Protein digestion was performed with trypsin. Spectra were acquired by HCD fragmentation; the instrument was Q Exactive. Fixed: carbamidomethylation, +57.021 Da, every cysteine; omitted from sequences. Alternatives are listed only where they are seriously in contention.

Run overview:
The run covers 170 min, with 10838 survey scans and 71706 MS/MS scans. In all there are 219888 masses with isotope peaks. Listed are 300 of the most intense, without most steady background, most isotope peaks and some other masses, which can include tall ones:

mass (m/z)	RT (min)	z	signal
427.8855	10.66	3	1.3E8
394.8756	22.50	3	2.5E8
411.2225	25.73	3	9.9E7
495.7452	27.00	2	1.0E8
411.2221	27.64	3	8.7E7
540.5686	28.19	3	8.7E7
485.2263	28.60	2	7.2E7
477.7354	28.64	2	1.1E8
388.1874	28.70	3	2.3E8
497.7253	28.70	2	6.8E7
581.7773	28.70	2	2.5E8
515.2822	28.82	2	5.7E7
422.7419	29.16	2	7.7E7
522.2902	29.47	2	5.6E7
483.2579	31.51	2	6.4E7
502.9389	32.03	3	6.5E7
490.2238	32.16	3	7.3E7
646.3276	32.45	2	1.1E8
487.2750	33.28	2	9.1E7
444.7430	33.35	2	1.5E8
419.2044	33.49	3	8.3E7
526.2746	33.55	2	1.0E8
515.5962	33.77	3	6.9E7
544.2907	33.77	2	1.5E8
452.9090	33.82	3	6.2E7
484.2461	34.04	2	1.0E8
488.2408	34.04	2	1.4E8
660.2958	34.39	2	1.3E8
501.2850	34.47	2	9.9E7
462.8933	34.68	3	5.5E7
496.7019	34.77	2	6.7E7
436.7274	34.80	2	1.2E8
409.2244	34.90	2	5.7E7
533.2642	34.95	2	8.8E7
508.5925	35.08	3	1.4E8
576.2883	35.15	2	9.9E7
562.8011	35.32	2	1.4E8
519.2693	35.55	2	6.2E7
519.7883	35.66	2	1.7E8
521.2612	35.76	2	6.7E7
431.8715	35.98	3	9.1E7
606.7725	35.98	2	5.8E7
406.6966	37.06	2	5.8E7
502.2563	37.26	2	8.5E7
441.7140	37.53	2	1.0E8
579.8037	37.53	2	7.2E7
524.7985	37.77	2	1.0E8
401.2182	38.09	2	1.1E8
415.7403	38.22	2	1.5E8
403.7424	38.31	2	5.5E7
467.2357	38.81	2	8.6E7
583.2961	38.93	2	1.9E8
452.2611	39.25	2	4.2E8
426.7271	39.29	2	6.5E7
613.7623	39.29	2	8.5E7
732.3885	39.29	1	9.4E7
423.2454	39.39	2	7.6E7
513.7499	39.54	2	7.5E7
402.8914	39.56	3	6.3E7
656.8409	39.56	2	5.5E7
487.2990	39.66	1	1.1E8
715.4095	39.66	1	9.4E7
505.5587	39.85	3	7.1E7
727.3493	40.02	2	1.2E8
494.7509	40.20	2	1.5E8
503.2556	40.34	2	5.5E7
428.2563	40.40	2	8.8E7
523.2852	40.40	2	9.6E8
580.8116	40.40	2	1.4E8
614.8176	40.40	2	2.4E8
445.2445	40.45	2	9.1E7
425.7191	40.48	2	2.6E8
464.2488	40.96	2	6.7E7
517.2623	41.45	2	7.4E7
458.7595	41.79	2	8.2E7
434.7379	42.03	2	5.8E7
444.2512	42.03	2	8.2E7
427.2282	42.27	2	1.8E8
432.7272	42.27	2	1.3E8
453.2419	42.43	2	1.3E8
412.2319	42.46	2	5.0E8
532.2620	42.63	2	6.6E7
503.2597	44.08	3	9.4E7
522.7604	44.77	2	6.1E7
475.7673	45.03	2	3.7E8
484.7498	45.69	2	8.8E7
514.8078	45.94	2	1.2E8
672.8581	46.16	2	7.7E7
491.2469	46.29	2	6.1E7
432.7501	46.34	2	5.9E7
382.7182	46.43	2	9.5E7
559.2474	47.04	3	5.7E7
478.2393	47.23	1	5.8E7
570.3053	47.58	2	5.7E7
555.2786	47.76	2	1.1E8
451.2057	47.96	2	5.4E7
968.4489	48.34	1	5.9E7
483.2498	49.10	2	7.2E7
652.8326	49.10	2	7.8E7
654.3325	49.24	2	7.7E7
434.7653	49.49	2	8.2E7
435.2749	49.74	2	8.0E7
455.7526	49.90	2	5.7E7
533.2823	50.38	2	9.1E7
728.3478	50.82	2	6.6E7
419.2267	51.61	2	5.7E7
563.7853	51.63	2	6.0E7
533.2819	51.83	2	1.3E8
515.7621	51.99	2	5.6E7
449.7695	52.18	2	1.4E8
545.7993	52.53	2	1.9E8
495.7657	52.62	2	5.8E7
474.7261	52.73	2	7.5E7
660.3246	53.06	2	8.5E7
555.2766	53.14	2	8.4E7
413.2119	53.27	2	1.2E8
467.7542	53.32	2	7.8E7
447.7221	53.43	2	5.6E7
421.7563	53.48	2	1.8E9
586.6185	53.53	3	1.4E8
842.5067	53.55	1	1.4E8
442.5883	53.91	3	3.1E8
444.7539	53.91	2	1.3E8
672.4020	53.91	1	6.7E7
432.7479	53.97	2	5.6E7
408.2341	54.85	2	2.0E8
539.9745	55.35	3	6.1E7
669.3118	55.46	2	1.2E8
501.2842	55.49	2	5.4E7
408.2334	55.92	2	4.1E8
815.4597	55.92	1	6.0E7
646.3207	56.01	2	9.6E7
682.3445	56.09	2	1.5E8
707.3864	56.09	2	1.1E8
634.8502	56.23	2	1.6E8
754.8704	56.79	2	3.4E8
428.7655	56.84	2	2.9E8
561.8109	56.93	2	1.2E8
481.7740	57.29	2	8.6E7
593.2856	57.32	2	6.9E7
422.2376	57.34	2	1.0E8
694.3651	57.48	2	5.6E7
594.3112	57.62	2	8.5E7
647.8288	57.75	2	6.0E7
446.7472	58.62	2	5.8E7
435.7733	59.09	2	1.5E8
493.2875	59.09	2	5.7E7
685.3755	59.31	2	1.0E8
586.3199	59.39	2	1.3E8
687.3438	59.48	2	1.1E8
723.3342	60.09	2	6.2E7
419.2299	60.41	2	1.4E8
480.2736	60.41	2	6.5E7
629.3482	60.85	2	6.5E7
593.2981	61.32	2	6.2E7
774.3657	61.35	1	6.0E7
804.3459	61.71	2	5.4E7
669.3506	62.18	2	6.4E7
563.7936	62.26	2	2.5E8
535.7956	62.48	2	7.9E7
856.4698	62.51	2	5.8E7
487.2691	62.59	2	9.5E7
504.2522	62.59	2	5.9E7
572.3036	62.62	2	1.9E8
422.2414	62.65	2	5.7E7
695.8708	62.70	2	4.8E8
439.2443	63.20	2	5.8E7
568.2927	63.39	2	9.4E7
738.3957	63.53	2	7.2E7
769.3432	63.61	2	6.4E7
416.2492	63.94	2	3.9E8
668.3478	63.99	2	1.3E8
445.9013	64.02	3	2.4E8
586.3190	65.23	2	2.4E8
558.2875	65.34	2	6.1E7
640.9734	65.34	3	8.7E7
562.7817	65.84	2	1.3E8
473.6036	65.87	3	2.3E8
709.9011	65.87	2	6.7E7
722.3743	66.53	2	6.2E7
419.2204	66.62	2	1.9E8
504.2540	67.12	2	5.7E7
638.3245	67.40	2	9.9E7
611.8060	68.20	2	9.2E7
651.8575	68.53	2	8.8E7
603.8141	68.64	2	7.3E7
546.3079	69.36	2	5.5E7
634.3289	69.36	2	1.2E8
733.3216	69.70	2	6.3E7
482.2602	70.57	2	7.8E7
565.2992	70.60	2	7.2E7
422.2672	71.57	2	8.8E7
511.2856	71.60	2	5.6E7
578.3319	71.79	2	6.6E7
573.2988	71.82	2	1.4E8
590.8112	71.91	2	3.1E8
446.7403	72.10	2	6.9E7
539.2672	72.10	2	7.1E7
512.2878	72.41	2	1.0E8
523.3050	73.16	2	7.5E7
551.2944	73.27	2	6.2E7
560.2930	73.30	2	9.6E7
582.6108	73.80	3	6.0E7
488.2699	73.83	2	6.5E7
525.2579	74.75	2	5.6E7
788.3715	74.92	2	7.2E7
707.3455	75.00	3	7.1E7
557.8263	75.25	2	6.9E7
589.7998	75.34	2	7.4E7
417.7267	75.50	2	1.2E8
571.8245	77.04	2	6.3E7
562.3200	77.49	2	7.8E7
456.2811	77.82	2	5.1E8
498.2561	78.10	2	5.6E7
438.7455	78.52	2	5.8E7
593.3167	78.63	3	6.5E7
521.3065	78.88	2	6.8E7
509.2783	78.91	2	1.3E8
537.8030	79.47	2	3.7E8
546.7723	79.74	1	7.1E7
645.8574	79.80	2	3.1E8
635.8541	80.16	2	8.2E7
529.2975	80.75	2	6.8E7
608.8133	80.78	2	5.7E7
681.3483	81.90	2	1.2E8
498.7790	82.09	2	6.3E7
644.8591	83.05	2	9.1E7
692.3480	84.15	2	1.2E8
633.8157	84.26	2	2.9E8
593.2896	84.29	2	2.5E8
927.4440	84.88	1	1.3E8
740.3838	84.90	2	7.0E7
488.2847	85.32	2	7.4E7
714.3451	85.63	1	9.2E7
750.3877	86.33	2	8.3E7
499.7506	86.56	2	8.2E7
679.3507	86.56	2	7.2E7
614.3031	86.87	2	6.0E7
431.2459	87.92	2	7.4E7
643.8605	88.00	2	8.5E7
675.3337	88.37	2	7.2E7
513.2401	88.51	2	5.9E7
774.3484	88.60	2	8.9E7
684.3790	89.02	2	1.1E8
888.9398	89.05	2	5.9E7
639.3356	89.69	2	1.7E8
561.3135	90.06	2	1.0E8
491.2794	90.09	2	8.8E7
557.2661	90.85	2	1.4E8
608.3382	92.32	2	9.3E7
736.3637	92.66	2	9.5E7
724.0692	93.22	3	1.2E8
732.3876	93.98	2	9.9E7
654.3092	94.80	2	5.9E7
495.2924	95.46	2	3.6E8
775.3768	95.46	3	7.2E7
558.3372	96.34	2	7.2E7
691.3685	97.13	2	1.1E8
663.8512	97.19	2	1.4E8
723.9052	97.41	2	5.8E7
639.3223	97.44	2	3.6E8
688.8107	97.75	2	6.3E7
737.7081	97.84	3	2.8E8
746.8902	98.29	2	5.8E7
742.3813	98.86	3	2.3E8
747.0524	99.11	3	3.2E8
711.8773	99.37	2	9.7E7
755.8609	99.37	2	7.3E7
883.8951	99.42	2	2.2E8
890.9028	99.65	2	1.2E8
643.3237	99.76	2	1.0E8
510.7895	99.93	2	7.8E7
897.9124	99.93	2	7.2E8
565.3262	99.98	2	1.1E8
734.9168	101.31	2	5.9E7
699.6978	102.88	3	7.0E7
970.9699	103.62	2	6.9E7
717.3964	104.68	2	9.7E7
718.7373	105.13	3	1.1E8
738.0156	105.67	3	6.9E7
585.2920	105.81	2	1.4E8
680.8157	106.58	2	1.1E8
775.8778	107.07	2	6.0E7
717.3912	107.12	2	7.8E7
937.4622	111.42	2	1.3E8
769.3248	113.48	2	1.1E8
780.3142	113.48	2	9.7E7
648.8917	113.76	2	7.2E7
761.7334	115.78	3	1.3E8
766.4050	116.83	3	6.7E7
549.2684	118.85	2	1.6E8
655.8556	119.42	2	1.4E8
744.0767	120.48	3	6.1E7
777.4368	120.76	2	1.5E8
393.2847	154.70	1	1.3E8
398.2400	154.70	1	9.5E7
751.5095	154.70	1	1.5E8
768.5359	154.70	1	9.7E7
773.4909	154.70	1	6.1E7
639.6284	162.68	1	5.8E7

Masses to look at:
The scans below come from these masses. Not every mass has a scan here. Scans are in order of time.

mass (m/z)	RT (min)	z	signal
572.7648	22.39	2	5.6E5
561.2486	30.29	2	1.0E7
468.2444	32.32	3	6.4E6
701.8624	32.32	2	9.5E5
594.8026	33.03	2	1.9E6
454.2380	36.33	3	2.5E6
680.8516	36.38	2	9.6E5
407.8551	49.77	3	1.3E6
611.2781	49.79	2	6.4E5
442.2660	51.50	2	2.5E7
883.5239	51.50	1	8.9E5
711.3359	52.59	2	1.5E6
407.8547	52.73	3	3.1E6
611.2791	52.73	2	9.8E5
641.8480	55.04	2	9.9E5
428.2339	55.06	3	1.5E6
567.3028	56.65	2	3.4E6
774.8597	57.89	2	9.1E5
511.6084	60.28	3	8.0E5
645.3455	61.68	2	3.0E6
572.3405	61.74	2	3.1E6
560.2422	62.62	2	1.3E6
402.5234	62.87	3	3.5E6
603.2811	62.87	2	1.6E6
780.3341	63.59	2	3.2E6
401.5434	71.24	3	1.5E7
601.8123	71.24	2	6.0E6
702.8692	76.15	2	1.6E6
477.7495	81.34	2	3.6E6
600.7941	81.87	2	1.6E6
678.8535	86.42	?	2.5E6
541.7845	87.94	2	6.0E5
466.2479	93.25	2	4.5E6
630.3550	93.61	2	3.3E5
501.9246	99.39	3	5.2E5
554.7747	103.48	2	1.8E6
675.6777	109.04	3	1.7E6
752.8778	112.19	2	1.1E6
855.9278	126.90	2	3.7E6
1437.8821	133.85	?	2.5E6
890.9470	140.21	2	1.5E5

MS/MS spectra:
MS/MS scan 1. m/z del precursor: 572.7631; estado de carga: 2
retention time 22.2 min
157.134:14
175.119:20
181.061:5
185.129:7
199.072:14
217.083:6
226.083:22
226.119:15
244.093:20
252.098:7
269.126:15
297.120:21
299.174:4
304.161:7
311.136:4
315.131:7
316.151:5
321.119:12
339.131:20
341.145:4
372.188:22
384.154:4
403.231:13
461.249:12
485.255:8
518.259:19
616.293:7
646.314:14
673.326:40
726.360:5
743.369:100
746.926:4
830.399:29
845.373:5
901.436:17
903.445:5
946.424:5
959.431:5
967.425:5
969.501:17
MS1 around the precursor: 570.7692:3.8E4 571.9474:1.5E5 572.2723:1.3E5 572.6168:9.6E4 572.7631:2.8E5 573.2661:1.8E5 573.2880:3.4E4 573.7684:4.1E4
ID: ENASPQDVER
Confidence in the match: confident, 99%
Fragment annotation:
175.119 y1
304.161 y2
403.231 y3
518.259 y4
646.314 y5
743.369 y6
372.188 y6^2
830.399 y7
901.436 y8
244.093 b2
315.131 b3
226.083 b2-H2O
297.120 b3-H2O
384.154 b4-H2O
226.119 internal-PQ
341.145 internal-PQD

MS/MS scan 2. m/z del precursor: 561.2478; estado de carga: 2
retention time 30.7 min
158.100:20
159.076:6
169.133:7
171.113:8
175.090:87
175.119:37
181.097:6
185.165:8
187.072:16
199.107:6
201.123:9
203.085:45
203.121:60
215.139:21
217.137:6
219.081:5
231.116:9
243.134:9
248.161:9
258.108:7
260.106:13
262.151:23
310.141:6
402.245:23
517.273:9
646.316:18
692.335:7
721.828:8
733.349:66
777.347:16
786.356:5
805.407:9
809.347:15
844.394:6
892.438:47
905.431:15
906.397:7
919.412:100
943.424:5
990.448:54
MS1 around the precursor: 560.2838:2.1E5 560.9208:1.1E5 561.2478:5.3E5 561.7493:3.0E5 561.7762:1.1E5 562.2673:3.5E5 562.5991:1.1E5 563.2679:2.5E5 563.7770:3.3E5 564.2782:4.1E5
ID: MAGESEDNLR
Confidence in the match: confident, 99%
Fragment annotation:
175.119 y1
402.245 y3
517.273 y4
646.316 y5
733.349 y6
919.412 y8
990.448 y9
203.085 b2
260.106 b3
175.090 a2
159.076 internal-GE-CO
187.072 internal-GE
258.108 internal-AGE

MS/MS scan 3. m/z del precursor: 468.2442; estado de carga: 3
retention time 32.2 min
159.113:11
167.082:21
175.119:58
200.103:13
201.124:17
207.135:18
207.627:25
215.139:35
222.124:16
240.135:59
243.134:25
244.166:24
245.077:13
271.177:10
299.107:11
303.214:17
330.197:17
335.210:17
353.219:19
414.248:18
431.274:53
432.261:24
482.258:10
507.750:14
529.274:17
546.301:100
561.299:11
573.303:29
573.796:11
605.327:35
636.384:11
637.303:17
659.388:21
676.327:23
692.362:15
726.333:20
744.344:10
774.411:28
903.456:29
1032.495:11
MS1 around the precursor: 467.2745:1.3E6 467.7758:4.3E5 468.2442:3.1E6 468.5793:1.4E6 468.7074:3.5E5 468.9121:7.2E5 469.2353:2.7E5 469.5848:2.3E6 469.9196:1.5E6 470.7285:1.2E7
ID: EKLEEDIDQKR
Confidence in the match: confident, 99%
Fragment annotation:
175.119 y1
303.214 y2
431.274 y3
546.301 y4
659.388 y5
330.197 y5^2
774.411 y6
903.456 y7
1032.495 y8
573.303 y9^2
744.344 b6
414.248 y3-NH3
207.627 y3-NH3^2
529.274 y4-NH3
507.750 y8-H2O^2
240.135 b2-H2O
353.219 b3-H2O
482.258 b4-H2O
726.333 b6-H2O
215.139 internal-LE-CO
243.134 internal-LE
245.077 internal-ED

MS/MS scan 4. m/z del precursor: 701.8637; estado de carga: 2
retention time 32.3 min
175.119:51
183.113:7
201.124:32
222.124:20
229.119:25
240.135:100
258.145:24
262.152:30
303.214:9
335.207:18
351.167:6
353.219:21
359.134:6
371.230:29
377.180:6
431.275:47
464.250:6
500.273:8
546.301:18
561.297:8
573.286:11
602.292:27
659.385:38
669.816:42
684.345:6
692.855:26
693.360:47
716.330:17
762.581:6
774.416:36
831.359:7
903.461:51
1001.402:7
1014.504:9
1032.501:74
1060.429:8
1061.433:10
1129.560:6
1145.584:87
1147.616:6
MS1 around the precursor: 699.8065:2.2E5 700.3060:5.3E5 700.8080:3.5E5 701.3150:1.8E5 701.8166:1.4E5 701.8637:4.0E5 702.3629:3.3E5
Same neutral mass as scan 3, at another charge and at about the same time. Shared peaks include scan 3's y1, y2, y3, y4, y5, y6, y7 and y8.
ID: EKLEEDIDQKR
Confidence in the match: confident, 99%
Fragment annotation:
175.119 y1
303.214 y2
431.275 y3
546.301 y4
659.385 y5
774.416 y6
903.461 y7
1032.501 y8
1145.584 y9
258.145 b2
371.230 b3
500.273 b4
240.135 b2-H2O
353.219 b3-H2O
692.855 p-H2O^2
201.124 internal-DI-CO
229.119 internal-DI

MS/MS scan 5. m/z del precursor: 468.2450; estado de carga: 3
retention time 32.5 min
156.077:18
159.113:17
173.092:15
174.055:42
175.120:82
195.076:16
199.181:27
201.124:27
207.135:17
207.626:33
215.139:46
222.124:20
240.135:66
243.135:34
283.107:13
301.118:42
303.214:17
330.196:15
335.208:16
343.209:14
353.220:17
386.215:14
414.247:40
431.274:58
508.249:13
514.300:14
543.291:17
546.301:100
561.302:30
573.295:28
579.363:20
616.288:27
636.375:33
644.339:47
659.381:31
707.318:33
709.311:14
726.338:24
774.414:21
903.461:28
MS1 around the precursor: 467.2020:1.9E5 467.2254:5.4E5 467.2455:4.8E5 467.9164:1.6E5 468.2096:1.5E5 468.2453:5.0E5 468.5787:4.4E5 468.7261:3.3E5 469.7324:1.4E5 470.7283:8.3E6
The same neutral mass as scan 4, at another charge and at about the same time. Shared peaks include scan 4's y1, y2, y3, y4, y5, y6 and y7.
ID: EKLEEDIDQKR
Confidence in the match: confident, 99%
Fragment annotation:
175.120 y1
303.214 y2
431.274 y3
546.301 y4
659.381 y5
330.196 y5^2
774.414 y6
903.461 y7
573.295 y9^2
414.247 y3-NH3
207.626 y3-NH3^2
240.135 b2-H2O
353.220 b3-H2O
726.338 b6-H2O
215.139 internal-LE-CO
243.135 internal-LE

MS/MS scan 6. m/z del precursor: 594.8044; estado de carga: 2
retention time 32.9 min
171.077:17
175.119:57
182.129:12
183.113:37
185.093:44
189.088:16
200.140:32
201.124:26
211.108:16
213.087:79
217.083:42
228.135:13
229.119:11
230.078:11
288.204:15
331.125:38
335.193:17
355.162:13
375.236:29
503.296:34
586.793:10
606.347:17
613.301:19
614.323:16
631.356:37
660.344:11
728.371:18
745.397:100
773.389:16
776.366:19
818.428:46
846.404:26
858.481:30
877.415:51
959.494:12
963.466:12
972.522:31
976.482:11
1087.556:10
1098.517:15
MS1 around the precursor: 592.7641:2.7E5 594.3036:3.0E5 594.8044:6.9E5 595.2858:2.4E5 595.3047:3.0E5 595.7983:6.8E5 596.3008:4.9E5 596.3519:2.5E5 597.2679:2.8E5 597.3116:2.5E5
ID: TDNLNQQSIR
Confidence in the match: confident, 99%
Fragment annotation:
175.119 y1
288.204 y2
375.236 y3
503.296 y4
631.356 y5
745.397 y6
858.481 y7
972.522 y8
1087.556 y9
217.083 b2
331.125 b3
614.323 y5-NH3
728.371 y6-NH3
189.088 a2
183.113 internal-SI-H2O
200.140 internal-NL-CO
201.124 internal-SI
228.135 internal-NL
230.078 internal-DN

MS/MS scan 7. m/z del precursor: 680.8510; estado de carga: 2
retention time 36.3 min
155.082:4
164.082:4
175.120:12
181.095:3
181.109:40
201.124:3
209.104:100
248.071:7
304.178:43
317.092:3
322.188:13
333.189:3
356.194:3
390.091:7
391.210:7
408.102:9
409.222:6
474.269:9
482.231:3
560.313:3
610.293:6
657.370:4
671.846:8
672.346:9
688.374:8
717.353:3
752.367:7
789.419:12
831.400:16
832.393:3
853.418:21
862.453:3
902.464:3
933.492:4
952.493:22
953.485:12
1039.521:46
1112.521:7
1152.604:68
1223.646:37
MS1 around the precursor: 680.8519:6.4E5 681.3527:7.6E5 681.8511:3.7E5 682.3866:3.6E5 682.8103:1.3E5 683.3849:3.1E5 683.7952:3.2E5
ID: HALSYTQQVASR
Confidence in the match: confident, 99%
Fragment annotation:
175.120 y1
333.189 y3
560.313 y5
688.374 y6
789.419 y7
952.493 y8
1039.521 y9
1152.604 y10
1223.646 y11
209.104 b2
322.188 b3
409.222 b4
304.178 b3-H2O
391.210 b4-H2O
181.109 a2
671.846 p-H2O^2
672.346 p-NH3^2
201.124 internal-LS
356.194 internal-QQV

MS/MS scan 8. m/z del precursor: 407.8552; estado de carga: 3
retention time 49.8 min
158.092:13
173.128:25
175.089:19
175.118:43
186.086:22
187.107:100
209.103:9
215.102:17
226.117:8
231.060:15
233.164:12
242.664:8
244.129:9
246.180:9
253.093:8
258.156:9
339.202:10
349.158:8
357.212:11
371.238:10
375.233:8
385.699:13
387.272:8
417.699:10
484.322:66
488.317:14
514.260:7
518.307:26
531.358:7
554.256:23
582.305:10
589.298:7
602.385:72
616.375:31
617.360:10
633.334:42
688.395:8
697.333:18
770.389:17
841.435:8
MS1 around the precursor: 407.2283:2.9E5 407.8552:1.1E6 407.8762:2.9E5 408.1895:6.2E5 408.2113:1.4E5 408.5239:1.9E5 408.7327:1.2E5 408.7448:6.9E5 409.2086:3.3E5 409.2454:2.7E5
ID: MANAHDFIM[Oxidation]R
Confidence in the match: probable, 90%
Fragment annotation:
175.118 y1
582.305 y4
697.333 y5
417.699 y6^2
158.092 y1-NH3
258.156 y2-CH4SO
371.238 y3-CH4SO
518.307 y4-CH4SO
633.334 y5-CH4SO
770.389 y6-CH4SO
385.699 y6-CH4SO^2
841.435 y7-CH4SO
175.089 a2

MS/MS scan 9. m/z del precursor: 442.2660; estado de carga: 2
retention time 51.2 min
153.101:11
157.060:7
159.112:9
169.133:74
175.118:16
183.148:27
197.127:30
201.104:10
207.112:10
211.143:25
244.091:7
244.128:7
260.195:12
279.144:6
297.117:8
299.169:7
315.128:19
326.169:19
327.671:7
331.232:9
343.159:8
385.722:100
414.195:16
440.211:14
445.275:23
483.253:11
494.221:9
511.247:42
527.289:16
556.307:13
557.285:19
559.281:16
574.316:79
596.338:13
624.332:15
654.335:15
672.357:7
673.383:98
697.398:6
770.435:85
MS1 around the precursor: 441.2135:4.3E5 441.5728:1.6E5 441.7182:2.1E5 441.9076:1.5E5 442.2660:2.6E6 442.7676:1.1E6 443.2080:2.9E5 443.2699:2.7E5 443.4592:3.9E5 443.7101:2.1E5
ID: IPVENALK
Confidence in the match: confident, 99%
Fragment annotation:
260.195 y2
331.232 y3
445.275 y4
574.316 y5
673.383 y6
770.435 y7
385.722 y7^2
211.143 b2
624.332 b6
556.307 y5-H2O
557.285 y5-NH3
183.148 a2
596.338 a6
169.133 internal-PV-CO
197.127 internal-PV
244.091 internal-EN
297.117 internal-ENA-H2O
299.169 internal-NAL
315.128 internal-ENA
326.169 internal-PVE
343.159 internal-VEN
414.195 internal-VENA
440.211 internal-PVEN
511.247 internal-PVENA

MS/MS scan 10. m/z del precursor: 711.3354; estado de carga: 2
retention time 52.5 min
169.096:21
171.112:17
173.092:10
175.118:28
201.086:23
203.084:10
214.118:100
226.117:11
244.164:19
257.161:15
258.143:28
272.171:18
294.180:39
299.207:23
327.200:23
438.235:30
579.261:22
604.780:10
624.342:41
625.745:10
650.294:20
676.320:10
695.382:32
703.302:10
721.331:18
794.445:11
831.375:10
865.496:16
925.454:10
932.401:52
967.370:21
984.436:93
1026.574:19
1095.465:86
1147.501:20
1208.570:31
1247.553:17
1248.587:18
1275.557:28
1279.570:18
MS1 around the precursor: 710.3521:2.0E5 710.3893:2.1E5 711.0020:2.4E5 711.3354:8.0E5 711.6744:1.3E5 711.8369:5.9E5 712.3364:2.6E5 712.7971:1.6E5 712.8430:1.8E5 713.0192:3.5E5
ID: AAALYTQAGDYQK plus a sodium ion in place of a proton (+21.982 Da), site not determined
Confidence in the match: probable, 90%
Fragment annotation:
438.235 y3
703.302 y6
932.401 y8
1095.465 y9
1208.570 y10
604.780 y10^2
1279.570 y11
214.118 b3
327.200 b4
984.436 b10
1147.501 b11
1275.557 b12
257.161 y2-H2O
258.143 y2-NH3
299.207 a4

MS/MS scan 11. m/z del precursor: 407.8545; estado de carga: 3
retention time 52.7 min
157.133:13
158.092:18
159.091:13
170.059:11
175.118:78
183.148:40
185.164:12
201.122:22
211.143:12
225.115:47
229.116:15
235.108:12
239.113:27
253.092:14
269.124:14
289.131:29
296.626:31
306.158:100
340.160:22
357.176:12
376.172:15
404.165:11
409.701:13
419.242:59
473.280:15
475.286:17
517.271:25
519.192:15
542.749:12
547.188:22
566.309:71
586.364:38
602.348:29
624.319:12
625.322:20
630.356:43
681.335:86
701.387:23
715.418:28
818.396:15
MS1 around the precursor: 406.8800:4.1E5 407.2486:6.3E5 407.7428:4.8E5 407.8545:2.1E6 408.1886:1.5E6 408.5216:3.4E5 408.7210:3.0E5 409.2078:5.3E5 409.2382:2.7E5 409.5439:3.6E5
ID: M[Oxidation]ANAHDFIMR
Confidence in the match: confident, 99%
Fragment annotation:
175.118 y1
306.158 y2
419.242 y3
566.309 y4
681.335 y5
818.396 y6
409.701 y6^2
158.092 y1-NH3
289.131 y2-NH3
269.124 b3-CH4SO
340.160 b4-CH4SO
253.092 internal-HD

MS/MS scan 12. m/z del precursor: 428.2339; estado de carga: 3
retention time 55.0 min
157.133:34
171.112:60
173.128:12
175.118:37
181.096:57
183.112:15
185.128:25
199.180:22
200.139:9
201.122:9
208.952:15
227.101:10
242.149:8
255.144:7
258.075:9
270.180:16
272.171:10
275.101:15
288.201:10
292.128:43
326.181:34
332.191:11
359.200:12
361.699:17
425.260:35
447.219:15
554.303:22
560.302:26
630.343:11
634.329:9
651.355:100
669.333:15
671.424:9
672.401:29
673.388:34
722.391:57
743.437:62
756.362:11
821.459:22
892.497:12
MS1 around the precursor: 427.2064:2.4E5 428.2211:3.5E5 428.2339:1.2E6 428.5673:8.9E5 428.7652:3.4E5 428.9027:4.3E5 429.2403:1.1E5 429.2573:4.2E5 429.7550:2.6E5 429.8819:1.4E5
ID: YQVAVAPEHLR
Confidence in the match: confident, 99%
Fragment annotation:
175.118 y1
288.201 y2
425.260 y3
554.303 y4
651.355 y5
326.181 y5^2
722.391 y6
361.699 y6^2
821.459 y7
892.497 y8
292.128 b2
634.329 y5-NH3
275.101 b2-NH3
171.112 internal-VA
227.101 internal-PE
242.149 internal-AVA
270.180 internal-VAV

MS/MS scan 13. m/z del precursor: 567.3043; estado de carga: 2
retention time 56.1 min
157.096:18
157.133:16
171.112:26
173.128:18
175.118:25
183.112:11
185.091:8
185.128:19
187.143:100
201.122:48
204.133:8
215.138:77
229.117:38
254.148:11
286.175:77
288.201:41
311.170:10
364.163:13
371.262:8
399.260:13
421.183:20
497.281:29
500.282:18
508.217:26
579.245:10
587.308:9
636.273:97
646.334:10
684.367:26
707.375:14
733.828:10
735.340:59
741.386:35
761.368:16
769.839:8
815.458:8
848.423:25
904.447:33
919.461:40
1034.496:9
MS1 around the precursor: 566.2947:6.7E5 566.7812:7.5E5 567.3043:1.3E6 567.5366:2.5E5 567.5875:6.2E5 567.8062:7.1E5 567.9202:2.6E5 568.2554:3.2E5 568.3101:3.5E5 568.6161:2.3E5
ID: TLALVGASGCGK
Confidence in the match: confident, 99%
Fragment annotation:
204.133 y2
364.163 y3
421.183 y4
508.217 y5
636.273 y7
735.340 y8
848.423 y9
919.461 y10
215.138 b2
286.175 b3
399.260 b4
187.143 a2
371.262 a4
157.096 internal-VG
157.133 internal-LA-CO
185.128 internal-LA

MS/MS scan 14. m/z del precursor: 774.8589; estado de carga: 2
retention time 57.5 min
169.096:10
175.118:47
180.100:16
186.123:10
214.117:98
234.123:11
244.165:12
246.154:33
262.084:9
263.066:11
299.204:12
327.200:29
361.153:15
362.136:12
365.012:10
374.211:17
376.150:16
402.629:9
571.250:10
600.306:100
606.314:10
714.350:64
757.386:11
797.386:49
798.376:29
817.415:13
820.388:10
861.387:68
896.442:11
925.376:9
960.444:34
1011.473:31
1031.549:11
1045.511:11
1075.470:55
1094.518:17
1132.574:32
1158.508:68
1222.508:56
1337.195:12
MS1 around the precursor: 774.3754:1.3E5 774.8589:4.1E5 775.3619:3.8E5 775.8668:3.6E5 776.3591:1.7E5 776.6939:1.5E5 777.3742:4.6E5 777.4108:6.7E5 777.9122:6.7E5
ID: GGVIM[Oxidation]DVM[Oxidation]NPEQAR
Confidence in the match: confident, 99%
Fragment annotation:
175.118 y1
246.154 y2
374.211 y3
600.306 y5
714.350 y6
861.387 y7
960.444 y8
1075.470 y9
1222.508 y10
214.117 b3
327.200 b4
797.386 y7-CH4SO
1011.473 y9-CH4SO
1158.508 y10-CH4SO
571.250 b6-H2O
186.123 a3
299.204 a4
262.084 internal-M[Oxidation]N
263.066 internal-M[Oxidation]D
361.153 internal-VM[Oxidation]N
362.136 internal-M[Oxidation]DV
376.150 internal-IM[Oxidation]D

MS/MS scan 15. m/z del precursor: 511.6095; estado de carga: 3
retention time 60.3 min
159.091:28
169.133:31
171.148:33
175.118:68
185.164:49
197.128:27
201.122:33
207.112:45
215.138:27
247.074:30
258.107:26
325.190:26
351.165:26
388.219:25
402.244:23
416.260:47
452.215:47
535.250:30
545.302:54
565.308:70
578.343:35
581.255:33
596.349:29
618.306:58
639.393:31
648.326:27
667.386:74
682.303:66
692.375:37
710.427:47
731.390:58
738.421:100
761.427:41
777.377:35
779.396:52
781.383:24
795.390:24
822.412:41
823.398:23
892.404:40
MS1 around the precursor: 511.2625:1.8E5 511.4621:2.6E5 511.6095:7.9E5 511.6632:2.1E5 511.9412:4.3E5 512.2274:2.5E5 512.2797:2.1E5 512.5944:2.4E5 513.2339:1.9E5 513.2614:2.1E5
ID: ARPGLTAALTETM[Oxidation]GK
Confidence in the match: confident, 99%
Fragment annotation:
351.165 y3
452.215 y4
581.255 y5
682.303 y6
795.390 y7
731.390 y14^2
596.349 b6
667.386 b7
738.421 b8
388.219 y4-CH4SO
618.306 y6-CH4SO
777.377 y7-H2O
578.343 b6-H2O
325.190 b7-H2O^2
639.393 a7
710.427 a8

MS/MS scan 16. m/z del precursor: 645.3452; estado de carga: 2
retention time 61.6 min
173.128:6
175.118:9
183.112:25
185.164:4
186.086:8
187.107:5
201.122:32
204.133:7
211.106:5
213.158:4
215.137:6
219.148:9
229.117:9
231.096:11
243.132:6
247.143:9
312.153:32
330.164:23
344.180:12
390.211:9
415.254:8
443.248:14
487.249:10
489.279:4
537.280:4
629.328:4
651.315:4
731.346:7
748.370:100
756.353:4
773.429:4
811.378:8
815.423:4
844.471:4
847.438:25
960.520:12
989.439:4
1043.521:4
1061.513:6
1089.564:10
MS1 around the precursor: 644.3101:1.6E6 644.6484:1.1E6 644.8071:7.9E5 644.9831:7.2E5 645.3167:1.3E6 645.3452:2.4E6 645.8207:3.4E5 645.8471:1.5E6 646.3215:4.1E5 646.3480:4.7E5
ID: VTELVPNGAAYR
Confidence in the match: confident, 99%
Fragment annotation:
175.118 y1
537.280 y5
651.315 y6
748.370 y7
847.438 y8
960.520 y9
1089.564 y10
201.122 b2
330.164 b3
443.248 b4
731.346 y7-NH3
183.112 b2-H2O
312.153 b3-H2O
173.128 a2
415.254 a4
185.164 internal-LV-CO
213.158 internal-LV
215.137 internal-EL-CO
231.096 internal-TE
243.132 internal-EL
344.180 internal-TEL

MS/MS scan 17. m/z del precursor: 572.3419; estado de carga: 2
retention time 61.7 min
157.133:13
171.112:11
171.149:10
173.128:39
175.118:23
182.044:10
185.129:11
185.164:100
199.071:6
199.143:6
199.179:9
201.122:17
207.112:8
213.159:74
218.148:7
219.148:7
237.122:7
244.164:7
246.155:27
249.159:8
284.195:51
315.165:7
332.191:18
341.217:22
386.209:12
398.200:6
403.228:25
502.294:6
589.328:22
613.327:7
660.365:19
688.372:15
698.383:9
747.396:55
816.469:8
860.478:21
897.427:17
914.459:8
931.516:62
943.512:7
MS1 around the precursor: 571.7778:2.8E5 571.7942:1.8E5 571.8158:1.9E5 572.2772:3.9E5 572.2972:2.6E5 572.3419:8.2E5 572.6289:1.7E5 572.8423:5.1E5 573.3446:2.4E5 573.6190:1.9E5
ID: IVALSASVANAK
Confidence in the match: confident, 99%
Fragment annotation:
218.148 y2
332.191 y3
403.228 y4
502.294 y5
589.328 y6
660.365 y7
747.396 y8
860.478 y9
931.516 y10
213.159 b2
284.195 b3
201.122 y2-NH3
315.165 y3-NH3
185.164 a2
157.133 internal-AL-CO
171.112 internal-VA
185.129 internal-AL

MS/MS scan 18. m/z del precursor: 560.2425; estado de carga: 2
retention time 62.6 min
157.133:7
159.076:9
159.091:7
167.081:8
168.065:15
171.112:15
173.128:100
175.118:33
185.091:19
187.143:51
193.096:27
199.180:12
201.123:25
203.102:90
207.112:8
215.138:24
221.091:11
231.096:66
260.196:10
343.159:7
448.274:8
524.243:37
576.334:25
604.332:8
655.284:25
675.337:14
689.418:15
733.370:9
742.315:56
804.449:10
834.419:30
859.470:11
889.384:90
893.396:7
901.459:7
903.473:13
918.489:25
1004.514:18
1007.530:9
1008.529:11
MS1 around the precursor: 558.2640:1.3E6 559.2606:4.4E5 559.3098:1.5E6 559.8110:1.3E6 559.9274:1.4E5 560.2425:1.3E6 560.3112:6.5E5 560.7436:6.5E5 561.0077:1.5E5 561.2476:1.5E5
ID: TEFSMGYER
Confidence in the match: confident, 99%
Fragment annotation:
175.118 y1
524.243 y4
655.284 y5
742.315 y6
889.384 y7
231.096 b2
203.102 a2
193.096 internal-GY-CO
221.091 internal-GY

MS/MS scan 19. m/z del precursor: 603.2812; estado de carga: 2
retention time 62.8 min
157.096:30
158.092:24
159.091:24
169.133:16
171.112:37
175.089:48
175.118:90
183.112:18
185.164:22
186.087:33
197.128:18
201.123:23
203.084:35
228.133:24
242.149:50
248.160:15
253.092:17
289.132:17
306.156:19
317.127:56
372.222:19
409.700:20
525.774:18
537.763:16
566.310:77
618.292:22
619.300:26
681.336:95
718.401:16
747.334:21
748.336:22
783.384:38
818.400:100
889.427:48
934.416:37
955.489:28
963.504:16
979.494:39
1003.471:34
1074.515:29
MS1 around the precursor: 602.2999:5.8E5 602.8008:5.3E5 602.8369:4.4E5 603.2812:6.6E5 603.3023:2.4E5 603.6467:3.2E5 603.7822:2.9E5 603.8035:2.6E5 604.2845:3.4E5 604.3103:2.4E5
Compared with scan 11, this peptide measures about 15.99 Da lighter. Recurring here: that scan's y1, y2, y4, y5, y6 and y6^2.
ID: MANAHDFIMR
Confidence in the match: confident, 99%
Fragment annotation:
175.118 y1
306.156 y2
566.310 y4
681.336 y5
818.400 y6
409.700 y6^2
889.427 y7
1003.471 y8
1074.515 y9
537.763 y9^2
203.084 b2
317.127 b3
158.092 y1-NH3
175.089 a2
289.132 a3
186.087 internal-AN
253.092 internal-HD

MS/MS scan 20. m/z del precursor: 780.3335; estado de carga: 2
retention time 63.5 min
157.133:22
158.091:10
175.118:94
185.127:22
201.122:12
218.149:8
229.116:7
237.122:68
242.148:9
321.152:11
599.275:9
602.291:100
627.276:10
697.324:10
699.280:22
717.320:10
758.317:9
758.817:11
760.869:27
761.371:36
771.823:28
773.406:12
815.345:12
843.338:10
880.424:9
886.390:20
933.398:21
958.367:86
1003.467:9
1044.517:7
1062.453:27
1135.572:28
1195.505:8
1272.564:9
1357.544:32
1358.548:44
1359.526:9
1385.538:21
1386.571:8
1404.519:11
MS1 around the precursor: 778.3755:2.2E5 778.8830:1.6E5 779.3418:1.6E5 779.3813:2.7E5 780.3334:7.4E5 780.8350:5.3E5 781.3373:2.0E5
ID: ALYQESEDTYYR and a sodium ion in place of a proton (+21.982 Da), position not fixed by the fragments
Confidence in the match: possible, 40%
Fragment annotation:
175.118 y1
602.291 y4
717.320 y5
933.398 y7
185.127 b2
627.276 b5
843.338 b7
958.367 b8
1385.538 b11
158.091 y1-NH3
321.152 y2-NH3
1357.544 y10-H2O
157.133 a2
599.275 a5
771.823 p-NH3^2
1358.548 y10-H2O+i

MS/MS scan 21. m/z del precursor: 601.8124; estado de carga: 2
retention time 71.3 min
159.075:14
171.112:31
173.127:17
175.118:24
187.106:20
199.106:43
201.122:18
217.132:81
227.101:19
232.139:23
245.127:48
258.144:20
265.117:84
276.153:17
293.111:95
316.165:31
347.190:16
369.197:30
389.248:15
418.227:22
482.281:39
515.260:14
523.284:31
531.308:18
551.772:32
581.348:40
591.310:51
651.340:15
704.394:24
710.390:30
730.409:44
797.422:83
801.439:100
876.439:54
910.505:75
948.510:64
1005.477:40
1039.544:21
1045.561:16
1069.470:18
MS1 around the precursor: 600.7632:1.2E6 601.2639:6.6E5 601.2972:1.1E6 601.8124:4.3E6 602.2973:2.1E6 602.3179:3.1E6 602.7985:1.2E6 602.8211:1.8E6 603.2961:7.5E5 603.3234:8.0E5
ID: YELSEVIHGR
Confidence in the match: confident, 99%
Fragment annotation:
175.118 y1
232.139 y2
369.197 y3
482.281 y4
581.348 y5
710.390 y6
797.422 y7
910.505 y8
1039.544 y9
293.111 b2
265.117 a2

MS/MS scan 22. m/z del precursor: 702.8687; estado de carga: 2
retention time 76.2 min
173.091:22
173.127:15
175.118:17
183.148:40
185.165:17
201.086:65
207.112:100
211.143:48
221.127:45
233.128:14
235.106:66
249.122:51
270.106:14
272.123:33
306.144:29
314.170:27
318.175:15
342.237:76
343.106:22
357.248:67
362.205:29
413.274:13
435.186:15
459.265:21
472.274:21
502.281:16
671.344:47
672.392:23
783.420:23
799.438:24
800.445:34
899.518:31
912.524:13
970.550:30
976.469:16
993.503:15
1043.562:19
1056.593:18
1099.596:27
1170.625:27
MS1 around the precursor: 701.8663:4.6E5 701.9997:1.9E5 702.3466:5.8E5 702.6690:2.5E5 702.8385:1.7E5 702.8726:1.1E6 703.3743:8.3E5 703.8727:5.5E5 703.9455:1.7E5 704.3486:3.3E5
ID: AYAEAVQTVDPIK
Confidence in the match: confident, 99%
Fragment annotation:
357.248 y3
472.274 y4
672.392 y6
800.445 y7
899.518 y8
970.550 y9
1099.596 y10
1170.625 y11
235.106 b2
306.144 b3
435.186 b4
783.420 y7-NH3
207.112 a2
272.123 internal-AEA

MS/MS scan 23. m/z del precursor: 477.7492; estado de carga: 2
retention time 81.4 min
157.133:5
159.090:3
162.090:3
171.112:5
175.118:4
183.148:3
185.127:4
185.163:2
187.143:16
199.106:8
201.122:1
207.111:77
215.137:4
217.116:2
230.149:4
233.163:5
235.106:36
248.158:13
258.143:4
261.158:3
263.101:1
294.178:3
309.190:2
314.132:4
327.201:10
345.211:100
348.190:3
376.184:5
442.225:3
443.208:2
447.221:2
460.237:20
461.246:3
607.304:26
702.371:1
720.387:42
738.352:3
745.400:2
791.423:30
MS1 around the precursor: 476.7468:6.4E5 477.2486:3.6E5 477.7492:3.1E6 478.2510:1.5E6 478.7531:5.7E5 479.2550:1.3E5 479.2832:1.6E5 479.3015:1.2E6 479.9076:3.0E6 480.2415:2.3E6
ID: YALFDPTK
Confidence in the match: confident, 99%
Fragment annotation:
248.158 y2
345.211 y3
460.237 y4
607.304 y5
720.387 y6
791.423 y7
235.106 b2
348.190 b3
230.149 y2-H2O
327.201 y3-H2O
442.225 y4-H2O
443.208 y4-NH3
702.371 y6-H2O
207.111 a2
157.133 internal-AL-CO
171.112 internal-PT-CO
185.127 internal-AL
199.106 internal-PT
233.163 internal-LF-CO
261.158 internal-LF
263.101 internal-FD
314.132 internal-DPT
376.184 internal-LFD
447.221 internal-ALFD

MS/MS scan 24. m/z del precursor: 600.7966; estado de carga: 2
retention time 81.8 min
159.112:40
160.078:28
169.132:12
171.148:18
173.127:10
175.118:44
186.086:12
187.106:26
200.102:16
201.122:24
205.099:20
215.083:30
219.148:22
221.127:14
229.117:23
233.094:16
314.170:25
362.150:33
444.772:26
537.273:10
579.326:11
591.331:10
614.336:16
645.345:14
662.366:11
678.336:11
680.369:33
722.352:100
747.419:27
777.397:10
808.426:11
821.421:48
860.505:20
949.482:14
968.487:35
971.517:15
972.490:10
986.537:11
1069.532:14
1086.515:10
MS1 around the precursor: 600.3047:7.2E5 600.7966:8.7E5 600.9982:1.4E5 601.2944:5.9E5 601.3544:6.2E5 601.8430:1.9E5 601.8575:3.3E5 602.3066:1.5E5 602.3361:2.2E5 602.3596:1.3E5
ID: MTFVGQNFTR
Confidence in the match: confident, 99%
Fragment annotation:
175.118 y1
537.273 y4
722.352 y6
821.421 y7
968.487 y8
1069.532 y9
233.094 b2
215.083 b2-H2O
362.150 b3-H2O
205.099 a2

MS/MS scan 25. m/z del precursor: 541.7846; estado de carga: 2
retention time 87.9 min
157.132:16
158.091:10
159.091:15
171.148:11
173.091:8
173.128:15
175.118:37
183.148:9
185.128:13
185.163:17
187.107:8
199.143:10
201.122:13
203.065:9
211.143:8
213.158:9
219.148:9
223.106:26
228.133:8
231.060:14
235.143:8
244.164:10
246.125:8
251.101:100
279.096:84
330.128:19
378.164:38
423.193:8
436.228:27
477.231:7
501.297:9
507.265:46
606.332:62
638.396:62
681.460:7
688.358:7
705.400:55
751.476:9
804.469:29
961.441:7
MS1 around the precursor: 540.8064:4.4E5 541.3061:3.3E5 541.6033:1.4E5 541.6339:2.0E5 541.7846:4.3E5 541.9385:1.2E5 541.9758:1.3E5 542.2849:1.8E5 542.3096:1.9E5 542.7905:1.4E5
ID: DYVVVAGFGR
Confidence in the match: confident, 99%
Fragment annotation:
175.118 y1
436.228 y4
507.265 y5
606.332 y6
705.400 y7
804.469 y8
279.096 b2
378.164 b3
477.231 b4
158.091 y1-NH3
251.101 a2
171.148 internal-VV-CO
199.143 internal-VV
228.133 internal-VAG

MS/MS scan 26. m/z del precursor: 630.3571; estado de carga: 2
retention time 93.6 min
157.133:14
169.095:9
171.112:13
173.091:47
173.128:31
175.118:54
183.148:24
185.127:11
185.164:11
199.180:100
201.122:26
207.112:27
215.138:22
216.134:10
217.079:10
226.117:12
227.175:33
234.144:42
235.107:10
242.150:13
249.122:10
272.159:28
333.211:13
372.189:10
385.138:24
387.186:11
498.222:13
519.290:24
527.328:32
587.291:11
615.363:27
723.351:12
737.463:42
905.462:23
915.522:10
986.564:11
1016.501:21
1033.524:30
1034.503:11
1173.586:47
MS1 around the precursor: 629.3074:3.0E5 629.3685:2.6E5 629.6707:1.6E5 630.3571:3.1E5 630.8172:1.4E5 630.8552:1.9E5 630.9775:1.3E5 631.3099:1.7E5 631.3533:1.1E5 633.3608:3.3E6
ID: no peptide assigned

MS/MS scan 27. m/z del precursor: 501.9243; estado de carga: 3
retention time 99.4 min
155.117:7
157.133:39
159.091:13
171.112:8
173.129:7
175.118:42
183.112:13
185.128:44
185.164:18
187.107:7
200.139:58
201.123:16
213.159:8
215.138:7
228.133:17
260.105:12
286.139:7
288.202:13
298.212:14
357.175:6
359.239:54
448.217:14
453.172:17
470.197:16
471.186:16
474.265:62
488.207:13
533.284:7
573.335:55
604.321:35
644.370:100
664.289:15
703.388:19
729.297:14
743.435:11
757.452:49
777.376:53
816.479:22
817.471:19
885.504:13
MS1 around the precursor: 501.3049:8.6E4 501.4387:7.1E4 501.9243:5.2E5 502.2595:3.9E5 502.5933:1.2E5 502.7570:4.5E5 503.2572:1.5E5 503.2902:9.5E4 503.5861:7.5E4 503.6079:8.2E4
ID: NGTSGAMQIAVDAIR
Confidence in the match: confident, 99%
Fragment annotation:
175.118 y1
288.202 y2
359.239 y3
474.265 y4
573.335 y5
644.370 y6
757.452 y7
885.504 y8
488.207 b6
470.197 b6-H2O
471.186 b6-NH3
729.297 b8-H2O
157.133 internal-IA-CO
171.112 internal-AV
185.128 internal-IA
260.105 internal-MQ
286.139 internal-AVD
357.175 internal-AVDA

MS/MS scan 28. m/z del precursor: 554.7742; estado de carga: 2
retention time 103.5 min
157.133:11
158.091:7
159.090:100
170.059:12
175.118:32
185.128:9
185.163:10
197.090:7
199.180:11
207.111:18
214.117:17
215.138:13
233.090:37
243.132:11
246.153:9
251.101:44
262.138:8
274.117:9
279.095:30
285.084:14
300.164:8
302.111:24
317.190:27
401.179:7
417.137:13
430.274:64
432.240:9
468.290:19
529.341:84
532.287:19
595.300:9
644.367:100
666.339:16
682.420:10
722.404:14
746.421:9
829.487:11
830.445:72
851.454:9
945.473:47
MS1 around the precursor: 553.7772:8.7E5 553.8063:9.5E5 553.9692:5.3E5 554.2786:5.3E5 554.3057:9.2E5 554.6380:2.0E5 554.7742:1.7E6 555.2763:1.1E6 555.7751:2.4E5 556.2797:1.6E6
ID: YDWDVLAAR
Confidence in the match: confident, 99%
Fragment annotation:
175.118 y1
246.153 y2
317.190 y3
430.274 y4
529.341 y5
644.367 y6
830.445 y7
945.473 y8
279.095 b2
158.091 y1-NH3
300.164 y3-NH3
251.101 a2
157.133 internal-LA-CO
185.128 internal-LA
274.117 internal-DW-CO
302.111 internal-DW
401.179 internal-WDV
417.137 internal-DWD
159.090 imm(W)

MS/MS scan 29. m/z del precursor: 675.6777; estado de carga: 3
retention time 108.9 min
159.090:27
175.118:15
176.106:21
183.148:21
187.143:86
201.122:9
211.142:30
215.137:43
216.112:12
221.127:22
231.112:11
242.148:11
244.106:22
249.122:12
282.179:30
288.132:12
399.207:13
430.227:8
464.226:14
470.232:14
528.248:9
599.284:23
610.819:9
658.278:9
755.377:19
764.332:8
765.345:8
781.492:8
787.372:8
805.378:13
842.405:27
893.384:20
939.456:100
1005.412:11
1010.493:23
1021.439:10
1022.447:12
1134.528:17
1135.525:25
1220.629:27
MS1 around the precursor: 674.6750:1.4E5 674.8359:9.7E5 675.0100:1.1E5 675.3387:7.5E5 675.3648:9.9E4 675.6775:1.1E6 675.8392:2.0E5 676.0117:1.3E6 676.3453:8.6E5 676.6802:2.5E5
ID: FTGWVDVPLAPSGVAESHR
Confidence in the match: confident, 99%
Fragment annotation:
175.118 y1
399.207 y3
528.248 y4
599.284 y5
755.377 y7
842.405 y8
939.456 y9
470.232 y9^2
1010.493 y10
1220.629 y12
610.819 y12^2
249.122 b2
805.378 b7
231.112 b2-H2O
288.132 b3-H2O
787.372 b7-H2O
221.127 a2
183.148 internal-PL-CO
211.142 internal-PL
216.112 internal-GW-CO
244.106 internal-GW
282.179 internal-PLA
159.090 imm(W)

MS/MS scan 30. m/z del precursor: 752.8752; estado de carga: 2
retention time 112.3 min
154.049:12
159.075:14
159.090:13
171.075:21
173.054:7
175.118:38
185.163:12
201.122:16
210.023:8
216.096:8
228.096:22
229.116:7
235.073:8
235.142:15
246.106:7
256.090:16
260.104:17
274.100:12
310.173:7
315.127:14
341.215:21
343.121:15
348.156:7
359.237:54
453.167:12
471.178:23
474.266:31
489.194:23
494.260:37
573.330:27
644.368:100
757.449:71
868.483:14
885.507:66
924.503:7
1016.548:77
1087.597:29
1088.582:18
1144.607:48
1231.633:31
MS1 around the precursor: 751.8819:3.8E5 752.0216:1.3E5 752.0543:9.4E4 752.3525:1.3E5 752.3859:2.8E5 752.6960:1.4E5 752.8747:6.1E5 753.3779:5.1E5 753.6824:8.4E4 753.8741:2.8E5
Relative to scan 27, the neutral mass is about 0.98 Da heavier. Shared peaks include that scan's y1, y3, y4, y5, y6, y7 and y8. Moved by the same mass: that scan's b6 to 489.194.
ID: N[Deamidated]GTSGAMQIAVDAIR
Confidence in the match: confident, 98%
Fragment annotation:
175.118 y1
359.237 y3
474.266 y4
573.330 y5
644.368 y6
757.449 y7
885.507 y8
1016.548 y9
1087.597 y10
1144.607 y11
1231.633 y12
173.054 b2
274.100 b3
489.194 b6
868.483 y8-NH3
256.090 b3-H2O
343.121 b4-H2O
471.178 b6-H2O
246.106 a3
159.075 internal-GT
216.096 internal-SGA
260.104 internal-MQ

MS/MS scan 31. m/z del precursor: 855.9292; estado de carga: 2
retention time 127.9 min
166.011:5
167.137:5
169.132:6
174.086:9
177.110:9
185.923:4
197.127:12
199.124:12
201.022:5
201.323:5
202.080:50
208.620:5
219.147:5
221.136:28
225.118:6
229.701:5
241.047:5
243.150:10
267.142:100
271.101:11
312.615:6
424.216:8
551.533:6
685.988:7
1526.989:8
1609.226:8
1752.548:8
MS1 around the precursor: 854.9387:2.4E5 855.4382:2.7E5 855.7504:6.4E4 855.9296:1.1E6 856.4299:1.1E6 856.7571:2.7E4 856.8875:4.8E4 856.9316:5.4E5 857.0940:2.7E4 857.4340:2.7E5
ID: unassigned

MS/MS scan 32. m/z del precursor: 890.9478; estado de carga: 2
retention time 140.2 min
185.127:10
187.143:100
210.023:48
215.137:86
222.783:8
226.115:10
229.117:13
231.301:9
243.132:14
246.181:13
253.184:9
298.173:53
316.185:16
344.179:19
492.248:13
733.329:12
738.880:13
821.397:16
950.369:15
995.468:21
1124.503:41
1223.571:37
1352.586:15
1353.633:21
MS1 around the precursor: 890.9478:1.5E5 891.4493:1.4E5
ID: TITLEVESSDTIDMVK
Confidence in the match: confident, 99%
Fragment annotation:
246.181 y2
492.248 y4
821.397 y7
995.468 y9
1124.503 y10
1223.571 y11
215.137 b2
316.185 b3
298.173 b3-H2O
187.143 a2
229.117 internal-EV
243.132 internal-LE
344.179 internal-TLE

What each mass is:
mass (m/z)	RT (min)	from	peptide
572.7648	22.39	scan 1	ENASPQDVER
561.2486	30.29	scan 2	MAGESEDNLR
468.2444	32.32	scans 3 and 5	EKLEEDIDQKR
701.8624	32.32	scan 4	EKLEEDIDQKR
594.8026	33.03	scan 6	TDNLNQQSIR
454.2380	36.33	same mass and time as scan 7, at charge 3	HALSYTQQVASR
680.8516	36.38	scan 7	HALSYTQQVASR
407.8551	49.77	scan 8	MANAHDFIM[Oxidation]R
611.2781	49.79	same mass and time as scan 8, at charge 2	MANAHDFIM[Oxidation]R
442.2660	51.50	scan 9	IPVENALK
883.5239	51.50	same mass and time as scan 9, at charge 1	IPVENALK
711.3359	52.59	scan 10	AAALYTQAGDYQK + a sodium ion in place of a proton (+21.982 Da) (site open)
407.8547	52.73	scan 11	M[Oxidation]ANAHDFIMR
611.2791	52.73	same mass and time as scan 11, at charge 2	M[Oxidation]ANAHDFIMR
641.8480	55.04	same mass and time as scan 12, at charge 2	YQVAVAPEHLR
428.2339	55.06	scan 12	YQVAVAPEHLR
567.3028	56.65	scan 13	TLALVGASGCGK
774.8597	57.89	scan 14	GGVIM[Oxidation]DVM[Oxidation]NPEQAR
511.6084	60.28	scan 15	ARPGLTAALTETM[Oxidation]GK
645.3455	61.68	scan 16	VTELVPNGAAYR
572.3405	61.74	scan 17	IVALSASVANAK
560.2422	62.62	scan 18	TEFSMGYER
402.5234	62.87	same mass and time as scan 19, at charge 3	MANAHDFIMR
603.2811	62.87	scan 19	MANAHDFIMR
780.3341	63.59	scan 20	ALYQESEDTYYR plus a sodium ion in place of a proton (+21.982 Da), site not determined (only a guess)
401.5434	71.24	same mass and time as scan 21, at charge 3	YELSEVIHGR
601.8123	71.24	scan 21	YELSEVIHGR
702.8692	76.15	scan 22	AYAEAVQTVDPIK
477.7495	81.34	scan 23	YALFDPTK
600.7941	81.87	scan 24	MTFVGQNFTR
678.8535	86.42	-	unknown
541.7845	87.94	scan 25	DYVVVAGFGR
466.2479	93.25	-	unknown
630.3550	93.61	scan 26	unknown
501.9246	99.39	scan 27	NGTSGAMQIAVDAIR
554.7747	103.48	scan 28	YDWDVLAAR
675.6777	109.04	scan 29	FTGWVDVPLAPSGVAESHR
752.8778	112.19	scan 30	N[Deamidated]GTSGAMQIAVDAIR
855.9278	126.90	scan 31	unknown
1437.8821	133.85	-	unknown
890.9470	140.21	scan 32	TITLEVESSDTIDMVK